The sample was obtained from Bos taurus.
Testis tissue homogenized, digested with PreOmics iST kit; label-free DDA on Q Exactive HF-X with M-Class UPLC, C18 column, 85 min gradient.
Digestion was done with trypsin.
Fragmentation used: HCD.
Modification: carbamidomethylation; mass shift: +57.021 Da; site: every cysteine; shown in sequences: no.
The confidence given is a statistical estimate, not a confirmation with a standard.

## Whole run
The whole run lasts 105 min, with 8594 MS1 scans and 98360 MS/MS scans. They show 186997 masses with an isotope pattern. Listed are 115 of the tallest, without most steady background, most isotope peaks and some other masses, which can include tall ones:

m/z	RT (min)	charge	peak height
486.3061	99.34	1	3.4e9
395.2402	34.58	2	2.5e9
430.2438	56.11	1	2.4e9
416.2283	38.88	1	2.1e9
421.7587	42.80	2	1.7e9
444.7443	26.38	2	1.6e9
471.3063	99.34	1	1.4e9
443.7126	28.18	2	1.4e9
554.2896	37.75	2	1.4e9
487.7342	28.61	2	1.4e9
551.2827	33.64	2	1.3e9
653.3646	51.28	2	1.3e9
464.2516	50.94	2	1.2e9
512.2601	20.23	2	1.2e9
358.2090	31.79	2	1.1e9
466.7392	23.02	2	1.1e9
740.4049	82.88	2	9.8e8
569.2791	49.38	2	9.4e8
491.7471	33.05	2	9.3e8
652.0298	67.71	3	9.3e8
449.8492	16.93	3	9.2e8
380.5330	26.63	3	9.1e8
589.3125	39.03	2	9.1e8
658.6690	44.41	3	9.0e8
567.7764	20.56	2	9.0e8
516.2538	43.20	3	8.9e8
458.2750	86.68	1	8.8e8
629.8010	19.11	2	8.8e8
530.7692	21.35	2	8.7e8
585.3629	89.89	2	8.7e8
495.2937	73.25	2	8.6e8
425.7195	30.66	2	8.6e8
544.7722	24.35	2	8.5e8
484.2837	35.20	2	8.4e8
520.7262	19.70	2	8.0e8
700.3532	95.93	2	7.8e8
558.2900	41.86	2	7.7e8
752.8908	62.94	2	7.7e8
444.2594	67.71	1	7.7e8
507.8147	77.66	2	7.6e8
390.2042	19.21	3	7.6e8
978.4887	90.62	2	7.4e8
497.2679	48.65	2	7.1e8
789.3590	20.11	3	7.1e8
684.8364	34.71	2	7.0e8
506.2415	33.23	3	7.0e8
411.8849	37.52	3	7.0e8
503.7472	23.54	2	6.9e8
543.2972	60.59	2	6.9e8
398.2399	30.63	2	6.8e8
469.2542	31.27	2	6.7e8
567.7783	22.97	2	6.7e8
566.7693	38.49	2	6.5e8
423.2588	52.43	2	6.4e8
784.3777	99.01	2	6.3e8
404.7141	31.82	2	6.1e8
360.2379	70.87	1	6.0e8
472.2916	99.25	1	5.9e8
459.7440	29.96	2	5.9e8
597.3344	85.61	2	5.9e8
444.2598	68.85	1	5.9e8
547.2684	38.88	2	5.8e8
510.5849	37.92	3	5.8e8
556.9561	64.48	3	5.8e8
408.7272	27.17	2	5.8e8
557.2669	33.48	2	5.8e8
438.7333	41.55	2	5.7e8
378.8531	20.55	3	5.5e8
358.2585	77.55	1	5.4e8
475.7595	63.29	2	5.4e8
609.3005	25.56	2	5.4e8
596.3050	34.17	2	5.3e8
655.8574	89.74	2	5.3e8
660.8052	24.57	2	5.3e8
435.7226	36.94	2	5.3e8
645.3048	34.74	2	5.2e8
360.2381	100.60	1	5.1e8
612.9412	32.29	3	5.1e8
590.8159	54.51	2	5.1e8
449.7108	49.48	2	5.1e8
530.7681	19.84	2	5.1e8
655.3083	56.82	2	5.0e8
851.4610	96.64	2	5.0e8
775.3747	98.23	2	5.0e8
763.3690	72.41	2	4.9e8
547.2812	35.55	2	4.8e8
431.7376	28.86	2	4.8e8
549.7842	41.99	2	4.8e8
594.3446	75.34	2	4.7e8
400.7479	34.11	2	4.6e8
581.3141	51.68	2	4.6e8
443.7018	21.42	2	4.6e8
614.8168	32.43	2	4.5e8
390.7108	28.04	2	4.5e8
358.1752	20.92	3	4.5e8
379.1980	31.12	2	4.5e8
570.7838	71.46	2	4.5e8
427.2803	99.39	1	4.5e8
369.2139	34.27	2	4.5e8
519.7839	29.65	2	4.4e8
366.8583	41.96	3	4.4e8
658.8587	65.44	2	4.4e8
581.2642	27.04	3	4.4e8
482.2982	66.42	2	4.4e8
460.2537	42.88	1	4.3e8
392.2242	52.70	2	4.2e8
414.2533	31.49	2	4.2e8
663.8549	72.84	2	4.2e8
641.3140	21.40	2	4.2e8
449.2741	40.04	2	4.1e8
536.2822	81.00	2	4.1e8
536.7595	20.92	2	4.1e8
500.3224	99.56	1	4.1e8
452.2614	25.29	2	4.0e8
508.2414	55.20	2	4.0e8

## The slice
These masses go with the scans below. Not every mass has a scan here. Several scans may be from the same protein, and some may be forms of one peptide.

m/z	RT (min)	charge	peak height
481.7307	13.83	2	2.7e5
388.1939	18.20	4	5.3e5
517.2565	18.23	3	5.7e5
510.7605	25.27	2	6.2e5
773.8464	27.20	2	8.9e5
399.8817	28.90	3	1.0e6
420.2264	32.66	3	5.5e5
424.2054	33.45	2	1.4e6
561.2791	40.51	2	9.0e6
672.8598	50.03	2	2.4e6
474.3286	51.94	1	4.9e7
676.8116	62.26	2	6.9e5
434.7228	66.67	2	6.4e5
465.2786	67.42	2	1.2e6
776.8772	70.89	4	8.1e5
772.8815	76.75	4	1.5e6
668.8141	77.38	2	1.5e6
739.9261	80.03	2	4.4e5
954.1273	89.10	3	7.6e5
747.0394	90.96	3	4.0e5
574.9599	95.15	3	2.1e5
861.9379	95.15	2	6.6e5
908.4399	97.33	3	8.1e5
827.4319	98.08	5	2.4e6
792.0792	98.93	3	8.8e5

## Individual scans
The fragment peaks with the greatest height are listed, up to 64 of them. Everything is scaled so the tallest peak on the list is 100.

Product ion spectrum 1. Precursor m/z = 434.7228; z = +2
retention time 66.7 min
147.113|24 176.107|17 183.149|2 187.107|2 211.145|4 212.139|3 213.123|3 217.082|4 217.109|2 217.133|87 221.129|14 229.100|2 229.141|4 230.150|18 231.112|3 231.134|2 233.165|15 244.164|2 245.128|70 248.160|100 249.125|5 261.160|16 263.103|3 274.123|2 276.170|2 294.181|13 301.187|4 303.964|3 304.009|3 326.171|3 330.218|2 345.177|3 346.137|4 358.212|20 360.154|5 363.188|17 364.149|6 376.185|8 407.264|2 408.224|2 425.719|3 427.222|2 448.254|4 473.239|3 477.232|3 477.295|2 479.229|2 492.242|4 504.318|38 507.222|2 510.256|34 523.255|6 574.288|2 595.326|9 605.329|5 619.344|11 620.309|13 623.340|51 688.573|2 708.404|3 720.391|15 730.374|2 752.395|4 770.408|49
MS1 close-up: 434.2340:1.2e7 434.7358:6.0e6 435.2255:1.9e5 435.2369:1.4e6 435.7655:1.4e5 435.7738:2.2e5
ID: CLFFGPK
Estimated probability: 90%
Protein: GPI-anchor transamidase component PIGS (PIGS, Q3SZL5)
Marked peaks: 147.113 [y1]; 244.164 [y2]; 301.187 [y3]; 448.254 [y4]; 595.326 [y5]; 708.404 [y6]; 274.123 [b2]; 425.719 [precursor-H2O++]

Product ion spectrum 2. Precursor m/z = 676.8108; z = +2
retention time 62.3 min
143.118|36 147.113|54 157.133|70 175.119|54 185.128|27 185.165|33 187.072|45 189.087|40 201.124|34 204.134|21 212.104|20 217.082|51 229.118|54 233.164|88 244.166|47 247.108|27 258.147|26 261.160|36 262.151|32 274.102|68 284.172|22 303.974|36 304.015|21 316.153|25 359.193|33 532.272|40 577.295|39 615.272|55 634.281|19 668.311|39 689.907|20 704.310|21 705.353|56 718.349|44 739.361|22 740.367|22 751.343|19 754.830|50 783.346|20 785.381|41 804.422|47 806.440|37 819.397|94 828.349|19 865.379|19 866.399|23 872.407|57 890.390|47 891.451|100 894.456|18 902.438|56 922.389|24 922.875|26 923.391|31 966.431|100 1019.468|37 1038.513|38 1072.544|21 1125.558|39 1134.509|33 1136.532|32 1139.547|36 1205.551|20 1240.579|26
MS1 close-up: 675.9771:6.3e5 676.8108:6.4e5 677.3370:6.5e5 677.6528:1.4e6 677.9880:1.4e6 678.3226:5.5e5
ID: SEGIM(+15.99)TWELDR
Estimated probability: 99%
Protein: GPI-anchor transamidase component PIGS (PIGS, Q3SZL5)
Marked peaks: 175.119 [y1]; 532.272 [y4]; 718.349 [y5]; 819.397 [y6]; 966.431 [y7]; 1136.532 [y9]; 217.082 [b2]; 274.102 [b3]; 902.438 [y7-CH4SO]; 1072.544 [y9-CH4SO]; 189.087 [a2]
Further peaks fit a co-eluting peptide: IDSFSVQSLDSR [z=2] - 229.118 [b2]; 262.151 [y2]; 577.295 [y5]; 705.353 [y6]; 804.422 [y7]; 891.451 [y8]; 1038.513 [y9]; 1240.579 [y11]

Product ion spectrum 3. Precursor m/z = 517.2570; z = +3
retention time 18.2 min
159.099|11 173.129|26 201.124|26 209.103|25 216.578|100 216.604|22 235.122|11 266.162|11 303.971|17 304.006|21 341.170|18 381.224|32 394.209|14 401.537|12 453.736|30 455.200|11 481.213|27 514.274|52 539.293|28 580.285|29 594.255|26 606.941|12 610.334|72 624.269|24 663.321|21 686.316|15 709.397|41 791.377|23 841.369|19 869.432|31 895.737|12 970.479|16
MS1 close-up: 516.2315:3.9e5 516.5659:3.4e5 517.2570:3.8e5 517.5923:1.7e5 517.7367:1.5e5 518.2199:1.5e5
ID: AHSGQVTCVAASPHK
Estimated probability: 99%
Protein: Methylosome protein WDR77 (WDR77, Q5E9I7)
Marked peaks: 381.224 [y3]; 539.293 [y5]; 610.334 [y6]; 709.397 [y7]; 869.432 [y8]; 970.479 [y9]; 209.103 [b2]; 481.213 [b5]; 580.285 [b6]; 341.170 [b7++]; 841.369 [b8]; 266.162 [y2-H2O]; 663.321 [b7-H2O]; 173.129 [internal VT-CO]; 201.124 [internal VT]; 235.122 [internal PH]

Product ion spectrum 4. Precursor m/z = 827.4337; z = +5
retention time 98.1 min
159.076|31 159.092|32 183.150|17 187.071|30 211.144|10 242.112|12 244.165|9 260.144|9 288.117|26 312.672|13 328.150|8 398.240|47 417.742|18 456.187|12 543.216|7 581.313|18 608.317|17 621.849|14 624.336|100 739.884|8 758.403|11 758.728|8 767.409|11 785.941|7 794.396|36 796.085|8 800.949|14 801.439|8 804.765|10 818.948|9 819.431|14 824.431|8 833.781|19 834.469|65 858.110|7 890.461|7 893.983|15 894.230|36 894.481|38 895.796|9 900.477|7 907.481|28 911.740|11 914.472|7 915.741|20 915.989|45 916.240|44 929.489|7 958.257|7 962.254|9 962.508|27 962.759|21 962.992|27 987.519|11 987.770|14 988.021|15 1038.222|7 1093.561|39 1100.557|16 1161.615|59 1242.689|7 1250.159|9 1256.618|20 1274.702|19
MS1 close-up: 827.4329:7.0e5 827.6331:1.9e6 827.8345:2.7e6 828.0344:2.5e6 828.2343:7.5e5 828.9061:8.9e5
ID: DATWSPLNHSLLTTVGWDHQVIHHILPTEPLPEPGPK
Estimated probability: 60%
Alternatives: something else (40%)
Protein: Methylosome protein WDR77 (WDR77, Q5E9I7), if the peptide is right
Marked peaks: 244.165 [y2]; 398.240 [y4]; 624.336 [y6]; 312.672 [y6++]; 834.469 [y8]; 417.742 [y8++]; 1161.615 [y11]; 581.313 [y11++]; 1274.702 [y12]; 187.071 [b2]; 288.117 [b3]; 1100.557 [b29+++]; 456.187 [b4-H2O]; 543.216 [b5-H2O]; 159.076 [a2]; 183.150 [internal PL-CO]; 211.144 [internal PL]; 328.150 [internal PTE]; 159.092 [imm(W)]

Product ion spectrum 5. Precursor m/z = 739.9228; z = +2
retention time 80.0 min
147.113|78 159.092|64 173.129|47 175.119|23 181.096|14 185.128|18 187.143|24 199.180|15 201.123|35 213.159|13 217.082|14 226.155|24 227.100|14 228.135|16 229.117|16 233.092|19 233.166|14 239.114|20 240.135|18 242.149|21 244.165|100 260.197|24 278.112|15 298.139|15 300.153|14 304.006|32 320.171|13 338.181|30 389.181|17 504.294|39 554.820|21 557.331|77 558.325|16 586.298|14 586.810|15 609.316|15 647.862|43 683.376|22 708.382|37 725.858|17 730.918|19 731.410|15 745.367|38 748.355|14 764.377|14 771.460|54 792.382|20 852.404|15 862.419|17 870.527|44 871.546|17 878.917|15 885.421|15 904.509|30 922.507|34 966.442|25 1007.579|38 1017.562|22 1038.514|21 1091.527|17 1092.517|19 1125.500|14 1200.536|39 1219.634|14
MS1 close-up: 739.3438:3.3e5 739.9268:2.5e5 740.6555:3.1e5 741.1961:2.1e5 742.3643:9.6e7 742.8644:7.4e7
ID: IAWTHVTIPEALK
Estimated probability: 99%
Protein: Toll-interacting protein (TOLLIP, Q2LGB5)
Marked peaks: 147.113 [y1]; 260.197 [y2]; 557.331 [y5]; 771.460 [y7]; 870.527 [y8]; 1007.579 [y9]; 504.294 [y9++]; 554.820 [y10++]; 647.862 [y11++]; 683.376 [y12++]; 185.128 [b2]; 609.316 [b5]; 708.382 [b6]; 922.507 [b8]; 1219.634 [b11]; 904.509 [b8-H2O]; 730.918 [precursor-H2O++]; 731.410 [precursor-NH3++]; 173.129 [internal VT-CO]; 201.123 [internal VT]; 227.100 [internal PE]; 239.114 [internal TH]; 298.139 [internal PEA]; 320.171 [internal THV-H2O]; 338.181 [internal THV]; 159.092 [imm(W)]

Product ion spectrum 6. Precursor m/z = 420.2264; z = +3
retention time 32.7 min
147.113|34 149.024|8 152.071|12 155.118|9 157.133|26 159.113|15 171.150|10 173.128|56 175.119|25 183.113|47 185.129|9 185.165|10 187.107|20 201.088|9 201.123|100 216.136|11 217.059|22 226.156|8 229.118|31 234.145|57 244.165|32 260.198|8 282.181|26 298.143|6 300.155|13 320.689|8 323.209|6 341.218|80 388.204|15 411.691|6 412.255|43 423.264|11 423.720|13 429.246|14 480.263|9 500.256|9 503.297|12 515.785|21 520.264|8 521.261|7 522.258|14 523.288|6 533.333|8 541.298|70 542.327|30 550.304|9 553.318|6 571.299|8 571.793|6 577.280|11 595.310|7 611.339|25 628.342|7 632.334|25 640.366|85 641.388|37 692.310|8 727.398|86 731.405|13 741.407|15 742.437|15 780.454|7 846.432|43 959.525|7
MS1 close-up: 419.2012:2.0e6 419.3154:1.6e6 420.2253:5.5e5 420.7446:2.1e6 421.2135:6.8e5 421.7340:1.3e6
ID: VEAIDVEEAKR
Estimated probability: 99%
Protein: DNA replication licensing factor MCM4 (MCM4, A0AAA9S1P6)
Marked peaks: 175.119 [y1]; 503.297 [y4]; 632.334 [y5]; 731.405 [y6]; 846.432 [y7]; 423.720 [y7++]; 959.525 [y8]; 480.263 [y8++]; 515.785 [y9++]; 229.118 [b2]; 300.155 [b3]; 571.299 [y10-H2O++]; 571.793 [y10-NH3++]; 201.123 [a2]
Further peaks fit a co-eluting peptide: LSVEAPPK [z=2] - 147.113 [y1]; 244.165 [y2]; 341.218 [y3]; 412.255 [y4]; 541.298 [y5]; 640.366 [y6]; 727.398 [y7]

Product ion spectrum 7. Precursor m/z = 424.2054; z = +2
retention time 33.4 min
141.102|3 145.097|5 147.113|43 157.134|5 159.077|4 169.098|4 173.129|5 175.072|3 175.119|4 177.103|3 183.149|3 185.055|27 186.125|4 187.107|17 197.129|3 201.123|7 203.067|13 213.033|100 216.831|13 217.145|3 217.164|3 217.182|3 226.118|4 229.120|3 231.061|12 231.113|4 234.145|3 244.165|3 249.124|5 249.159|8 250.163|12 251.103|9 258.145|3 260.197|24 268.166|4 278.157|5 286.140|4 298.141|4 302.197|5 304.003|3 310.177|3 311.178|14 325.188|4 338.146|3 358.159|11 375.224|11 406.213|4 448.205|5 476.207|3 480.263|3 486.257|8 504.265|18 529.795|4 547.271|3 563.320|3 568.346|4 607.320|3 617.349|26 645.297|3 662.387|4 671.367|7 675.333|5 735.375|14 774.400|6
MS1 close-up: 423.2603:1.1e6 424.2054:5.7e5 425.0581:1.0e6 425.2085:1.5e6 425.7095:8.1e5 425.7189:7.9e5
ID: DDLEDIK
Estimated probability: 99%
Protein: 54 kDa nucleoporin (NUP54, A0AAA9TE19)
Marked peaks: 147.113 [y1]; 260.197 [y2]; 375.224 [y3]; 504.265 [y4]; 617.349 [y5]; 231.061 [b2]; 486.257 [y4-H2O]; 203.067 [a2]; 358.159 [internal DLE]

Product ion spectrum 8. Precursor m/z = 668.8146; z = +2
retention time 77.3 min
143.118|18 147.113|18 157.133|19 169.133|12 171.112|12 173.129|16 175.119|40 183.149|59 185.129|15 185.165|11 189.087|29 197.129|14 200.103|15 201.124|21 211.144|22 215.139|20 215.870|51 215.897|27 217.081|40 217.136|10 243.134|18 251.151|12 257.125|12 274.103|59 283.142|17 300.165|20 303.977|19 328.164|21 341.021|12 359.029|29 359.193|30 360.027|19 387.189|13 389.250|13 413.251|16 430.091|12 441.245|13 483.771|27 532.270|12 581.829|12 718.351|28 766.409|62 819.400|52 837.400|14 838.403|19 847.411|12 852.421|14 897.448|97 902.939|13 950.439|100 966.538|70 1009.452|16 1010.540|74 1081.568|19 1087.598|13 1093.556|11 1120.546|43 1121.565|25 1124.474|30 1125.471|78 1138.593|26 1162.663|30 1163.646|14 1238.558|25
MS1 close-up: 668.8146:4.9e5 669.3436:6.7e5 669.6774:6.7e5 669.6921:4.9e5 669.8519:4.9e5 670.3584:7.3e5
Relative to scan 2, the neutral mass is about 15.99 Da lighter. The peaks in common include scan 2's b2, b3, y1, y4, y5 and y6. Shifted by that mass: that scan's y7 to 950.439, y9 to 1120.546.
ID: SEGIMTWELDR
Estimated probability: 99%
Protein: GPI-anchor transamidase component PIGS (PIGS, Q3SZL5)
Marked peaks: 175.119 [y1]; 532.270 [y4]; 718.351 [y5]; 819.400 [y6]; 950.439 [y7]; 1120.546 [y9]; 217.081 [b2]; 274.103 [b3]; 387.189 [b4]; 189.087 [a2]; 359.193 [a4]

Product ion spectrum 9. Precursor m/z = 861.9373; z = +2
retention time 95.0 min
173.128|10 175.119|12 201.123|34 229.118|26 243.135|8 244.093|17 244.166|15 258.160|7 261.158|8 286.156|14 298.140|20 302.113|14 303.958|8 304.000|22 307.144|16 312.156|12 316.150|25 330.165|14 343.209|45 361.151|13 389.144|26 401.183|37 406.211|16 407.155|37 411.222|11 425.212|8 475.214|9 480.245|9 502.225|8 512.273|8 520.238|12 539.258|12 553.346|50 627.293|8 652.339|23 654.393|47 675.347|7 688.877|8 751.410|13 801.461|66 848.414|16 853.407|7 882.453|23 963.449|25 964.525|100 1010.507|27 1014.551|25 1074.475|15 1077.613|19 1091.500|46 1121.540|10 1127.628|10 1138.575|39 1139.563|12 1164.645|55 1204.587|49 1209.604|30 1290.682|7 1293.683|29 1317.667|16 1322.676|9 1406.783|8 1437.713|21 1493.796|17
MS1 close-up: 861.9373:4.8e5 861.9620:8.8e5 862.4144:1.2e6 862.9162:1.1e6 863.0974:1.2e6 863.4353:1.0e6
ID: VWDLAQQMVLNSYR
Estimated probability: 99%
Protein: Methylosome protein WDR77 (WDR77, Q5E9I7)
Marked peaks: 175.119 [y1]; 425.212 [y3]; 539.258 [y4]; 652.339 [y5]; 751.410 [y6]; 882.453 [y7]; 1010.507 [y8]; 1138.575 [y9]; 1209.604 [y10]; 1322.676 [y11]; 1437.713 [y12]; 286.156 [b2]; 401.183 [b3]; 1121.540 [y9-NH3]; 258.160 [a2]; 853.407 [precursor-NH3++]
Further peaks fit a co-eluting peptide: ENYLIQDAEEIVCK [z=2] - 244.093 [b2]; 307.144 [y2]; 406.211 [y3]; 407.155 [b3]; 520.238 [b4]; 848.414 [y7]; 963.449 [y8]; 1091.500 [y9]; 1204.587 [y10]; 1317.667 [y11]

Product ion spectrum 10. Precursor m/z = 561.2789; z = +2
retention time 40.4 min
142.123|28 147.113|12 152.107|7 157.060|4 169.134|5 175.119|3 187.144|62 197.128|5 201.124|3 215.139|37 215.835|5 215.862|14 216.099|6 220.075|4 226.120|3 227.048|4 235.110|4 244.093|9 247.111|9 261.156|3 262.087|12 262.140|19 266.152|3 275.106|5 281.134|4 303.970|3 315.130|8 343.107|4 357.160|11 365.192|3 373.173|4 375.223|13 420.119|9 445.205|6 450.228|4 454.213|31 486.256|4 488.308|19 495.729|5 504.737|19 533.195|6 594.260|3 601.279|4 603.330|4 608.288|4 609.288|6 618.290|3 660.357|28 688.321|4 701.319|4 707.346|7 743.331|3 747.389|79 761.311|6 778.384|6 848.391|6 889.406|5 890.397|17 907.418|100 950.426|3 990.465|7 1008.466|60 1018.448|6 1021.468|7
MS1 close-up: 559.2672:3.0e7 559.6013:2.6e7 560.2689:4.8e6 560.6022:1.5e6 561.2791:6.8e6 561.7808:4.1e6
ID: ITCSGDLLDK
Estimated probability: 99%
Protein: Ig-like domain-containing protein (A6QM09)
Marked peaks: 147.113 [y1]; 262.140 [y2]; 375.223 [y3]; 488.308 [y4]; 603.330 [y5]; 660.357 [y6]; 747.389 [y7]; 907.418 [y8]; 454.213 [y8++]; 1008.466 [y9]; 504.737 [y9++]; 215.139 [b2]; 365.192 [y7-H2O++]; 889.406 [y8-H2O]; 890.397 [y8-NH3]; 445.205 [y8-H2O++]; 990.465 [y9-H2O]; 495.729 [y9-H2O++]; 197.128 [b2-H2O]; 357.160 [b3-H2O]; 187.144 [a2]; 262.087 [internal TC]; 373.173 [internal SGDL]; 420.119 [internal CSGD]

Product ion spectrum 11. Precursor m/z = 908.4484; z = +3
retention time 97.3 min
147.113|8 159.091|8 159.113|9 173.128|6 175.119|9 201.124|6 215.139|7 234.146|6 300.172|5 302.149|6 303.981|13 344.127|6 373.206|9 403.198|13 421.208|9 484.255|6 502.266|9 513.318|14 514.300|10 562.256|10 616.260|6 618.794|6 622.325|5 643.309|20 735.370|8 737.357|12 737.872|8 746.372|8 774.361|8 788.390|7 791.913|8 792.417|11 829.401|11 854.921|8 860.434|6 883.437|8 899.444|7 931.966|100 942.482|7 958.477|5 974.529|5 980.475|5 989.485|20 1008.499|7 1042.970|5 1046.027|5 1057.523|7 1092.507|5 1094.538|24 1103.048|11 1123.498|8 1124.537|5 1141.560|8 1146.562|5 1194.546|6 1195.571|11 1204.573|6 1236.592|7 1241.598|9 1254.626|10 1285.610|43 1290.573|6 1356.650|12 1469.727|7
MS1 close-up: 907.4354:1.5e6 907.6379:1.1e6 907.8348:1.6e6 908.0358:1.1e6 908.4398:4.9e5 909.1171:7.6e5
ID: AAEASGEPQAAASLLAPMDLGEEPLER
Estimated probability: 90%
Protein: Ectonucleotide pyrophosphatase/phosphodiesterase family member 1 (ENPP1, F1MNS5)
Marked peaks: 175.119 [y1]; 514.300 [y4]; 829.401 [y7]; 942.482 [y8]; 1057.523 [y9]; 1285.610 [y11]; 643.309 [y11++]; 1356.650 [y12]; 1469.727 [y13]; 735.370 [y13++]; 791.913 [y14++]; 616.260 [b7]; 1046.027 [y20-NH3++]; 1123.498 [b13-H2O]; 1236.592 [b14-H2O]; 344.127 [internal PMD]; 792.417 [y14++ 13C]
Further peaks fit a co-eluting peptide: ATFTVNLDPGPLEQFPHSMEPQLR [z=3] - 421.208 [b4]; 513.318 [y4]; 860.434 [y7]; 1094.538 [y9]

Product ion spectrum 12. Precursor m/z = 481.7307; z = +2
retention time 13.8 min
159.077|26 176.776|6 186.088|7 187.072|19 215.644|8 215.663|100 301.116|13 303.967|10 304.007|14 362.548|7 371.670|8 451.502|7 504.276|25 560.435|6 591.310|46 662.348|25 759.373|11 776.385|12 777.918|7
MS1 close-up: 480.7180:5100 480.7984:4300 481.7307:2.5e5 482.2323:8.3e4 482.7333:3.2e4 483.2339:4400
ID: DANASASGAAK
Estimated probability: 90%
Protein: Matrin 3 (MATR3, A0AAA9TE63)
Marked peaks: 504.276 [y6]; 591.310 [y7]; 662.348 [y8]; 776.385 [y9]; 187.072 [b2]; 301.116 [b3]; 759.373 [y9-NH3]; 159.077 [a2]; 186.088 [internal AN]

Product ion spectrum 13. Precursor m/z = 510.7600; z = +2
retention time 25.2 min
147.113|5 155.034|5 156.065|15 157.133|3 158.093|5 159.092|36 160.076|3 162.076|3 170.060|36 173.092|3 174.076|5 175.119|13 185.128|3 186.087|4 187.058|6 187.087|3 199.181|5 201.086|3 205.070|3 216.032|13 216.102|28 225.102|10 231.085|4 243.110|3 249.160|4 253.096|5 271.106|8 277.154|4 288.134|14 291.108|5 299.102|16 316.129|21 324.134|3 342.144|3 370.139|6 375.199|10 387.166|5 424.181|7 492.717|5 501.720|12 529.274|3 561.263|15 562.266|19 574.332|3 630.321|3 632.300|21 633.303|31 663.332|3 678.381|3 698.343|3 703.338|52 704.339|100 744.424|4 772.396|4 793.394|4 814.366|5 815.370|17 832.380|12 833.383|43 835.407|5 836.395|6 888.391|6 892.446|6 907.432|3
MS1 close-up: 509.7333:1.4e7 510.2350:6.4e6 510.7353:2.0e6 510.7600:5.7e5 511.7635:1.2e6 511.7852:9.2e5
ID: LADM(+15.99)NATIR
Estimated probability: 98%
Protein: Solute carrier family 40 member (SLC40A1, A0JNB7)
Marked peaks: 175.119 [y1]; 574.332 [y5]; 836.395 [y7]; 907.432 [y8]; 185.128 [b2]; 158.093 [y1-NH3]; 704.339 [y6-NH3]; 772.396 [y7-CH4SO]; 157.133 [a2]

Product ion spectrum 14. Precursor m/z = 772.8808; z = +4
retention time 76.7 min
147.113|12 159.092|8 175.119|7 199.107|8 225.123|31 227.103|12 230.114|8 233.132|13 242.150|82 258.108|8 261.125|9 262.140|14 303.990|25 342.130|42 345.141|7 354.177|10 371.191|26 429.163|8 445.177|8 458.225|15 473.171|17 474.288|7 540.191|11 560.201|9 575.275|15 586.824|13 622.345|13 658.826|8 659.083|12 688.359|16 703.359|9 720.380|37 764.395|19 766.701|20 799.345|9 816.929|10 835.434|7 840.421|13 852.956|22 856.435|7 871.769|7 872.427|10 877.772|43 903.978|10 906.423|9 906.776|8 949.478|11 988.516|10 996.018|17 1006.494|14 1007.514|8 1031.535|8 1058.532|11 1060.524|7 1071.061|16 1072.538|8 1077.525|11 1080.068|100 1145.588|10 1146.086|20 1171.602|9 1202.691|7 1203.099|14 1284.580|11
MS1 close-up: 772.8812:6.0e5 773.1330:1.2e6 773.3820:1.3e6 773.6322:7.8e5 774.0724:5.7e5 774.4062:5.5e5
ID: LQESPEDMPAGQTPHTVVLFAHNDLVDK
Estimated probability: 99%
Protein: DNA replication licensing factor MCM4 (MCM4, A0AAA9S1P6)
Marked peaks: 147.113 [y1]; 262.140 [y2]; 474.288 [y4]; 703.359 [y6]; 840.421 [y7]; 1058.532 [y9]; 1171.602 [y10]; 852.956 [y15++]; 996.018 [y18++]; 1031.535 [y19++]; 1080.068 [y20++]; 720.380 [y20+++]; 1145.588 [y21++]; 1203.099 [y22++]; 877.772 [y24+++]; 906.776 [y25+++]; 242.150 [b2]; 371.191 [b3]; 458.225 [b4]; 799.345 [b7]; 1071.061 [y20-H2O++]; 225.123 [b2-NH3]; 199.107 [internal TP]; 227.103 [internal PE]; 230.114 [internal QT]; 258.108 [internal QE]; 342.130 [internal PED]; 345.141 [internal QES]; 354.177 [internal PAGQ]; 429.163 [internal SPED]; 473.171 [internal PEDM]; 1146.086 [y21++ 13C]

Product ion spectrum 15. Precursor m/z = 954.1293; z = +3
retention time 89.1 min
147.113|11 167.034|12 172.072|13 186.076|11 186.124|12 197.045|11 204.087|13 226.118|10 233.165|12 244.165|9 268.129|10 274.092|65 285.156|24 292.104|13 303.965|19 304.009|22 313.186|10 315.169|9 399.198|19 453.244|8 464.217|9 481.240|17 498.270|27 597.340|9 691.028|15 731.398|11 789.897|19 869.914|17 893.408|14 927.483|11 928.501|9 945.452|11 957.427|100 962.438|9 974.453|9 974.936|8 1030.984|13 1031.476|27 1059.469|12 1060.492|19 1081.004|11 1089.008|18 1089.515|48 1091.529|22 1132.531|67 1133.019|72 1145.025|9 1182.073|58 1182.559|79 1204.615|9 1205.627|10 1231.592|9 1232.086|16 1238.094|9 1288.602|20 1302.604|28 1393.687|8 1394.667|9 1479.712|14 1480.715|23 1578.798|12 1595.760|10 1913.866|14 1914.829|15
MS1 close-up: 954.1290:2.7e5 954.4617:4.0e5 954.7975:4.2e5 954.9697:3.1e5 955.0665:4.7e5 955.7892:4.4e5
ID: NGLNVVSGPVFDSDYDGRYDSLETLK
Estimated probability: 90%
Protein: Ectonucleotide pyrophosphatase/phosphodiesterase family member 1 (ENPP1, F1MNS5)
Marked peaks: 147.113 [y1]; 962.438 [y16++]; 1060.492 [y18++]; 1089.008 [y19++]; 1132.531 [y20++]; 1182.073 [y21++]; 1231.592 [y22++]; 1288.602 [y23++]; 172.072 [b2]; 285.156 [b3]; 399.198 [b4]; 498.270 [b5]; 597.340 [b6]; 268.129 [b3-NH3]; 481.240 [b5-NH3]; 1182.559 [b12-NH3]; 313.186 [internal NVV]; 1232.086 [y22++ 13C]

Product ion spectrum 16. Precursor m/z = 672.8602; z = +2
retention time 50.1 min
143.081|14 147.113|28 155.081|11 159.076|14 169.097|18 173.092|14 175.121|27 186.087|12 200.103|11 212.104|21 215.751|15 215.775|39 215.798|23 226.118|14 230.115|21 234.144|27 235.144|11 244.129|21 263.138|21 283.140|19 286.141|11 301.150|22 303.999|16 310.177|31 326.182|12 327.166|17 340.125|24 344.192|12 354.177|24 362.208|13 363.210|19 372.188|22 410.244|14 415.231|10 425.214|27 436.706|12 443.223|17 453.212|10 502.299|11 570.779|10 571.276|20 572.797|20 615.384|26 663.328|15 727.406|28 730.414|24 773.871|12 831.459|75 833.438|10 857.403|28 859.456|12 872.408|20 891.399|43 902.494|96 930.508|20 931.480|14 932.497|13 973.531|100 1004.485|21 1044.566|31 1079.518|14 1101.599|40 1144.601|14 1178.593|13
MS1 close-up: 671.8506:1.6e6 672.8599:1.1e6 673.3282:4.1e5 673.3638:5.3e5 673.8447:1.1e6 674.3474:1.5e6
ID: AATGAAATDLEVVR
Estimated probability: 99%
Protein: GPI-anchor transamidase component PIGS (PIGS, Q3SZL5)
Marked peaks: 175.121 [y1]; 502.299 [y4]; 615.384 [y5]; 730.414 [y6]; 831.459 [y7]; 902.494 [y8]; 973.531 [y9]; 1044.566 [y10]; 1101.599 [y11]; 143.081 [b2]; 244.129 [b3]; 301.150 [b4]; 372.188 [b5]; 443.223 [b6]; 226.118 [b3-H2O]; 283.140 [b4-H2O]; 354.177 [b5-H2O]; 425.214 [b6-H2O]; 344.192 [a5]; 415.231 [a6]; 155.081 [internal AT-H2O]; 159.076 [internal TG]; 173.092 [internal AT]; 200.103 [internal GAA]; 212.104 [internal ATG-H2O]; 230.115 [internal ATG]

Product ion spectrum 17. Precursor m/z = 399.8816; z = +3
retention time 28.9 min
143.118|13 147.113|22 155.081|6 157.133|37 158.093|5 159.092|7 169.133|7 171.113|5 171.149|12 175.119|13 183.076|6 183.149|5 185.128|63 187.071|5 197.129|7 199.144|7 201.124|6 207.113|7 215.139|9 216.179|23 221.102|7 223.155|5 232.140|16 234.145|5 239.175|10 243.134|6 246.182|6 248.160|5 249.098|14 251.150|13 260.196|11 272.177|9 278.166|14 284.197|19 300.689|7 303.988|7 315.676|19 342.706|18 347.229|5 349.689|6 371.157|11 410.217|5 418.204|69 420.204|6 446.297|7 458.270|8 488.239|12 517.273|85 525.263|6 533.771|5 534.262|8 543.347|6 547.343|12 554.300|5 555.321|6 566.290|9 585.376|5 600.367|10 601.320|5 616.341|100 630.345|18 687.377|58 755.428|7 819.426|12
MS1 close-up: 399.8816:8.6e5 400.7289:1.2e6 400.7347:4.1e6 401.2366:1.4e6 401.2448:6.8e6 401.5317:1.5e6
ID: LQHPDM(+15.99)LVTK
Estimated probability: 90%
Protein: Erythrocyte membrane protein band 4.1 like 1 (EPB41L1, A0A3Q1MGI4)
Marked peaks: 147.113 [y1]; 248.160 [y2]; 347.229 [y3]; 819.426 [y7]; 410.217 [y7++]; 543.347 [y5-CH4SO]; 755.428 [y7-CH4SO]; 533.771 [y9-H2O++]; 534.262 [y9-NH3++]

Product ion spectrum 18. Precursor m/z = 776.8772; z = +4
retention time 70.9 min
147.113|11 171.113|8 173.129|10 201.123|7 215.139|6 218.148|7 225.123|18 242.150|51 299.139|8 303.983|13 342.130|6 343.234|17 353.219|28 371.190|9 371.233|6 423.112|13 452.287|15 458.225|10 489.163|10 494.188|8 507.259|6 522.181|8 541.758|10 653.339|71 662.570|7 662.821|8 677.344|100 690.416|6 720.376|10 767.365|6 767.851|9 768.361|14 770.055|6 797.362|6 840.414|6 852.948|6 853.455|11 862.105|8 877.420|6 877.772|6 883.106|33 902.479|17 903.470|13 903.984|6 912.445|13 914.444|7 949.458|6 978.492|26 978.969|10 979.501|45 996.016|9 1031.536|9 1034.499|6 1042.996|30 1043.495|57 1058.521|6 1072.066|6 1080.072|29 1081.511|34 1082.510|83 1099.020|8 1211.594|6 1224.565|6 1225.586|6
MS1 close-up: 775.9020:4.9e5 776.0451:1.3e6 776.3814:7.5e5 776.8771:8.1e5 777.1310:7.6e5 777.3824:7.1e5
Relative to scan 14, the neutral mass is about 15.99 Da heavier. Recurring here: scan 14's y1, y7, y9, y15++, y18++, y19++, y20++ and y20+++. Moved by the same mass, divided by the ion's charge: scan 14's y24+++ to 883.106.
ID: LQESPEDM(+15.99)PAGQTPHTVVLFAHNDLVDK
Estimated probability: 90%
Protein: DNA replication licensing factor MCM4 (MCM4, A0AAA9S1P6)
Marked peaks: 147.113 [y1]; 840.414 [y7]; 1058.521 [y9]; 852.948 [y15++]; 903.470 [y16++]; 996.016 [y18++]; 1031.536 [y19++]; 1080.072 [y20++]; 720.376 [y20+++]; 883.106 [y24+++]; 242.150 [b2]; 371.190 [b3]; 458.225 [b4]; 225.123 [b2-NH3]; 342.130 [internal PED]; 489.163 [internal PEDM(+15.99)]; 853.455 [y15++ 13C]

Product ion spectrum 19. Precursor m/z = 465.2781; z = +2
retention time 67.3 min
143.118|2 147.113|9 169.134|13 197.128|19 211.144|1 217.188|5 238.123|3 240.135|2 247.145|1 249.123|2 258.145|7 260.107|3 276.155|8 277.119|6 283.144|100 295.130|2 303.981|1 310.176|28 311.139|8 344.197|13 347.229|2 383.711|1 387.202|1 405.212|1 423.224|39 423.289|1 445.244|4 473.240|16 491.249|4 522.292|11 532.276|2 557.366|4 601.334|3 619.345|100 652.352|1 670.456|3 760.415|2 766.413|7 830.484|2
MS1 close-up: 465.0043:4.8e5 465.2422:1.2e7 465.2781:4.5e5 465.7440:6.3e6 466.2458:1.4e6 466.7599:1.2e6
ID: VCLPIISK
Estimated probability: 90%
Protein: Ubiquitin/ISG15-conjugating enzyme E2 L6 (UBE2L6, A5PJC4)
Marked peaks: 147.113 [y1]; 347.229 [y3]; 557.366 [y5]; 670.456 [y6]; 830.484 [y7]; 260.107 [b2]
Further peaks fit a co-eluting peptide: YFPVFEK [z=2] - 276.155 [y2]; 311.139 [b2]; 423.224 [y3]; 522.292 [y4]; 619.345 [y5]; 766.413 [y6]

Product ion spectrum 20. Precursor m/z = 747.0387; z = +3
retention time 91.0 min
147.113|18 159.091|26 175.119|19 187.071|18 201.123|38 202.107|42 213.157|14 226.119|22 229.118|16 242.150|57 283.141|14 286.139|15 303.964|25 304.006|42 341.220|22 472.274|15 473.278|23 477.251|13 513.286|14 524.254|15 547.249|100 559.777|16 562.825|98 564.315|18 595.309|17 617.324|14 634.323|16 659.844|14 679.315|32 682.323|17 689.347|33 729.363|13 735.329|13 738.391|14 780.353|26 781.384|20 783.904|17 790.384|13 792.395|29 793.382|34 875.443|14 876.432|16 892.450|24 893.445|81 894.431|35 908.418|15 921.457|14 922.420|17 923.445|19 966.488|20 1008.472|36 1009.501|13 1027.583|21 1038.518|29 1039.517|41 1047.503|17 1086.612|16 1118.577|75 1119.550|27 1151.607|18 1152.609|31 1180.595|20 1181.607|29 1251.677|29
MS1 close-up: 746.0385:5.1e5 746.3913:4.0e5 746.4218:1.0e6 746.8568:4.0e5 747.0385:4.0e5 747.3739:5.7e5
ID: no peptide assigned

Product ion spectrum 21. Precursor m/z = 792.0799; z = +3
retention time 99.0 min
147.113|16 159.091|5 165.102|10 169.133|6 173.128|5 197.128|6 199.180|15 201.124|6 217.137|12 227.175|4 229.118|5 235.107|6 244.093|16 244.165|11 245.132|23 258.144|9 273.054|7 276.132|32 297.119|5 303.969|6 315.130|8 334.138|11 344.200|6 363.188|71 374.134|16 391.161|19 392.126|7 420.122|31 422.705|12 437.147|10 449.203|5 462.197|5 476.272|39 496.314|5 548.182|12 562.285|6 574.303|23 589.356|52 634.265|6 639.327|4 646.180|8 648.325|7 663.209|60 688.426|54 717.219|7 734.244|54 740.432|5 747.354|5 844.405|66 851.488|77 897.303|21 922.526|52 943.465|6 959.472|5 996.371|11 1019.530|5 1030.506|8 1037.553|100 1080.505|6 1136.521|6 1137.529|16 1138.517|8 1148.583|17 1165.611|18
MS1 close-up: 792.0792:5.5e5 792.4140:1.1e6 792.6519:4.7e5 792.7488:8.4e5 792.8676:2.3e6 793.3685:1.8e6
ID: LMVPVTVVFTQESVPLDDQEK
Estimated probability: 90%
Protein: GPI-anchor transamidase component PIGS (PIGS, Q3SZL5)
Marked peaks: 147.113 [y1]; 634.265 [y5]; 747.354 [y6]; 844.405 [y7]; 422.705 [y7++]; 943.465 [y8]; 1030.506 [y9]; 245.132 [b2]; 344.200 [b3]; 740.432 [b7]; 258.144 [y2-H2O]; 217.137 [a2]

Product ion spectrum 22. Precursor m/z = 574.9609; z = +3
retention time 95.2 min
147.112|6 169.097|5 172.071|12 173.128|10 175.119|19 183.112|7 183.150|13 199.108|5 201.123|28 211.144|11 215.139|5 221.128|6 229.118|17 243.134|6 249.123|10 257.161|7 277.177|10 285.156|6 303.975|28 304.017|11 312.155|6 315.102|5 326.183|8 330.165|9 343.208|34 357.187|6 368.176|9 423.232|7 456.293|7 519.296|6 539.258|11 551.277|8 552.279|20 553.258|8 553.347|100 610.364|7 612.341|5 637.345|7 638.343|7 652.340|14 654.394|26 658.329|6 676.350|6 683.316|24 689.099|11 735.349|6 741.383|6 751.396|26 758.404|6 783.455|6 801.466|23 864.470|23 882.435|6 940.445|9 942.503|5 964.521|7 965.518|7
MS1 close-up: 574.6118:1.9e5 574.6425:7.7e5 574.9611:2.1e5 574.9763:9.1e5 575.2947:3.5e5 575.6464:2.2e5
Same neutral mass as scan 9, in a different charge state and at about the same time. Shared peaks include that scan's y1, y4, y5, y6 and y7.
ID: VWDLAQQMVLNSYR
Estimated probability: 90%
Protein: Methylosome protein WDR77 (WDR77, Q5E9I7)
Marked peaks: 175.119 [y1]; 539.258 [y4]; 652.340 [y5]; 751.396 [y6]; 882.435 [y7]
Further peaks fit a co-eluting peptide: VESLESLYFTPIPAR [z=3] - 229.118 [b2]; 343.208 [y3]; 456.293 [y4]; 553.347 [y5]; 654.394 [y6]; 801.466 [y7]; 964.521 [y8]

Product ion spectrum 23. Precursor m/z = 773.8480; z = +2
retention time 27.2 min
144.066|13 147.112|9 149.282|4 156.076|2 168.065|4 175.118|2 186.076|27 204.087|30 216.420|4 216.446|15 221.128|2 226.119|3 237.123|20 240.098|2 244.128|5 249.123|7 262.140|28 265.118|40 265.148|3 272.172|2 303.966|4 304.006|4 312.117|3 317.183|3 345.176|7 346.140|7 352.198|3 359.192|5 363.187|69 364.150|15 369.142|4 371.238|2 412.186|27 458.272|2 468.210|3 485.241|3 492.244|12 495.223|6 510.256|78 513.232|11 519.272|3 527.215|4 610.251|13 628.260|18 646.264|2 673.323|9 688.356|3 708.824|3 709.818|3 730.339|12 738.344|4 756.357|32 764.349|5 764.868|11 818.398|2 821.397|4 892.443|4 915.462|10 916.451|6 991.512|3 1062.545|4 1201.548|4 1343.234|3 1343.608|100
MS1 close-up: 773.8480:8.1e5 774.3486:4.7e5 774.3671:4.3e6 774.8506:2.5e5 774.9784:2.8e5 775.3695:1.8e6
ID: none found

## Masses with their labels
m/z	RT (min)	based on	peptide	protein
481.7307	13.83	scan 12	DANASASGAAK	MATR3
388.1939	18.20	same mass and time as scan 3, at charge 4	AHSGQVTCVAASPHK	WDR77
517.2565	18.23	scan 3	AHSGQVTCVAASPHK	WDR77
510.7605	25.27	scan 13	LADM(+15.99)NATIR	SLC40A1
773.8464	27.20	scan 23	unknown	-
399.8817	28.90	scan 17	LQHPDM(+15.99)LVTK	EPB41L1
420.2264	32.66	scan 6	VEAIDVEEAKR	MCM4
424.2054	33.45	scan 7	DDLEDIK	NUP54
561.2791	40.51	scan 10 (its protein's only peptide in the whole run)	ITCSGDLLDK	Ig-like domain-containing protein (A6QM09) (rests on one peptide)
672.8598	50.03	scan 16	AATGAAATDLEVVR	PIGS
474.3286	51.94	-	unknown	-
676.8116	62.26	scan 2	SEGIM(+15.99)TWELDR	PIGS
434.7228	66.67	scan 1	CLFFGPK	PIGS
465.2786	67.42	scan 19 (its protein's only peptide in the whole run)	VCLPIISK	UBE2L6 (rests on one peptide)
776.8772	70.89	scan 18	LQESPEDM(+15.99)PAGQTPHTVVLFAHNDLVDK	MCM4
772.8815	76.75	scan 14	LQESPEDMPAGQTPHTVVLFAHNDLVDK	MCM4
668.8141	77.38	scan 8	SEGIMTWELDR	PIGS
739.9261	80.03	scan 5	IAWTHVTIPEALK	TOLLIP
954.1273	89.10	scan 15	NGLNVVSGPVFDSDYDGRYDSLETLK	ENPP1
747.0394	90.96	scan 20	unknown	-
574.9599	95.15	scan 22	VWDLAQQMVLNSYR	WDR77
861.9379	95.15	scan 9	VWDLAQQMVLNSYR	WDR77
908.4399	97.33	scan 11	AAEASGEPQAAASLLAPMDLGEEPLER	ENPP1
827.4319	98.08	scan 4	DATWSPLNHSLLTTVGWDHQVIHHILPTEPLPEPGPK (uncertain)	WDR77, if the peptide is right
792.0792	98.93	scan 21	LMVPVTVVFTQESVPLDDQEK	PIGS

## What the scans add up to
- Scans 1, 2, 8, 16 and 21: 4 peptides of GPI-anchor transamidase component PIGS (PIGS, Q3SZL5). These scans cover residues 2-15, 61-81 and 408-425 of its 555 residues.
- Scans 3, 9 and 22: 2 peptides of Methylosome protein WDR77 (WDR77, Q5E9I7). These scans cover residues 151-179 of its 342 residues. Scan 4 may belong here too.
- Scans 6, 14 and 18: 2 peptides of DNA replication licensing factor MCM4 (MCM4, A0AAA9S1P6). These scans cover residues 376-403 and 775-785 of its 885 residues.
- Scans 11 and 15: 2 peptides of Ectonucleotide pyrophosphatase/phosphodiesterase family member 1 (ENPP1, F1MNS5). These scans cover residues 36-62 and 788-813 of its 924 residues.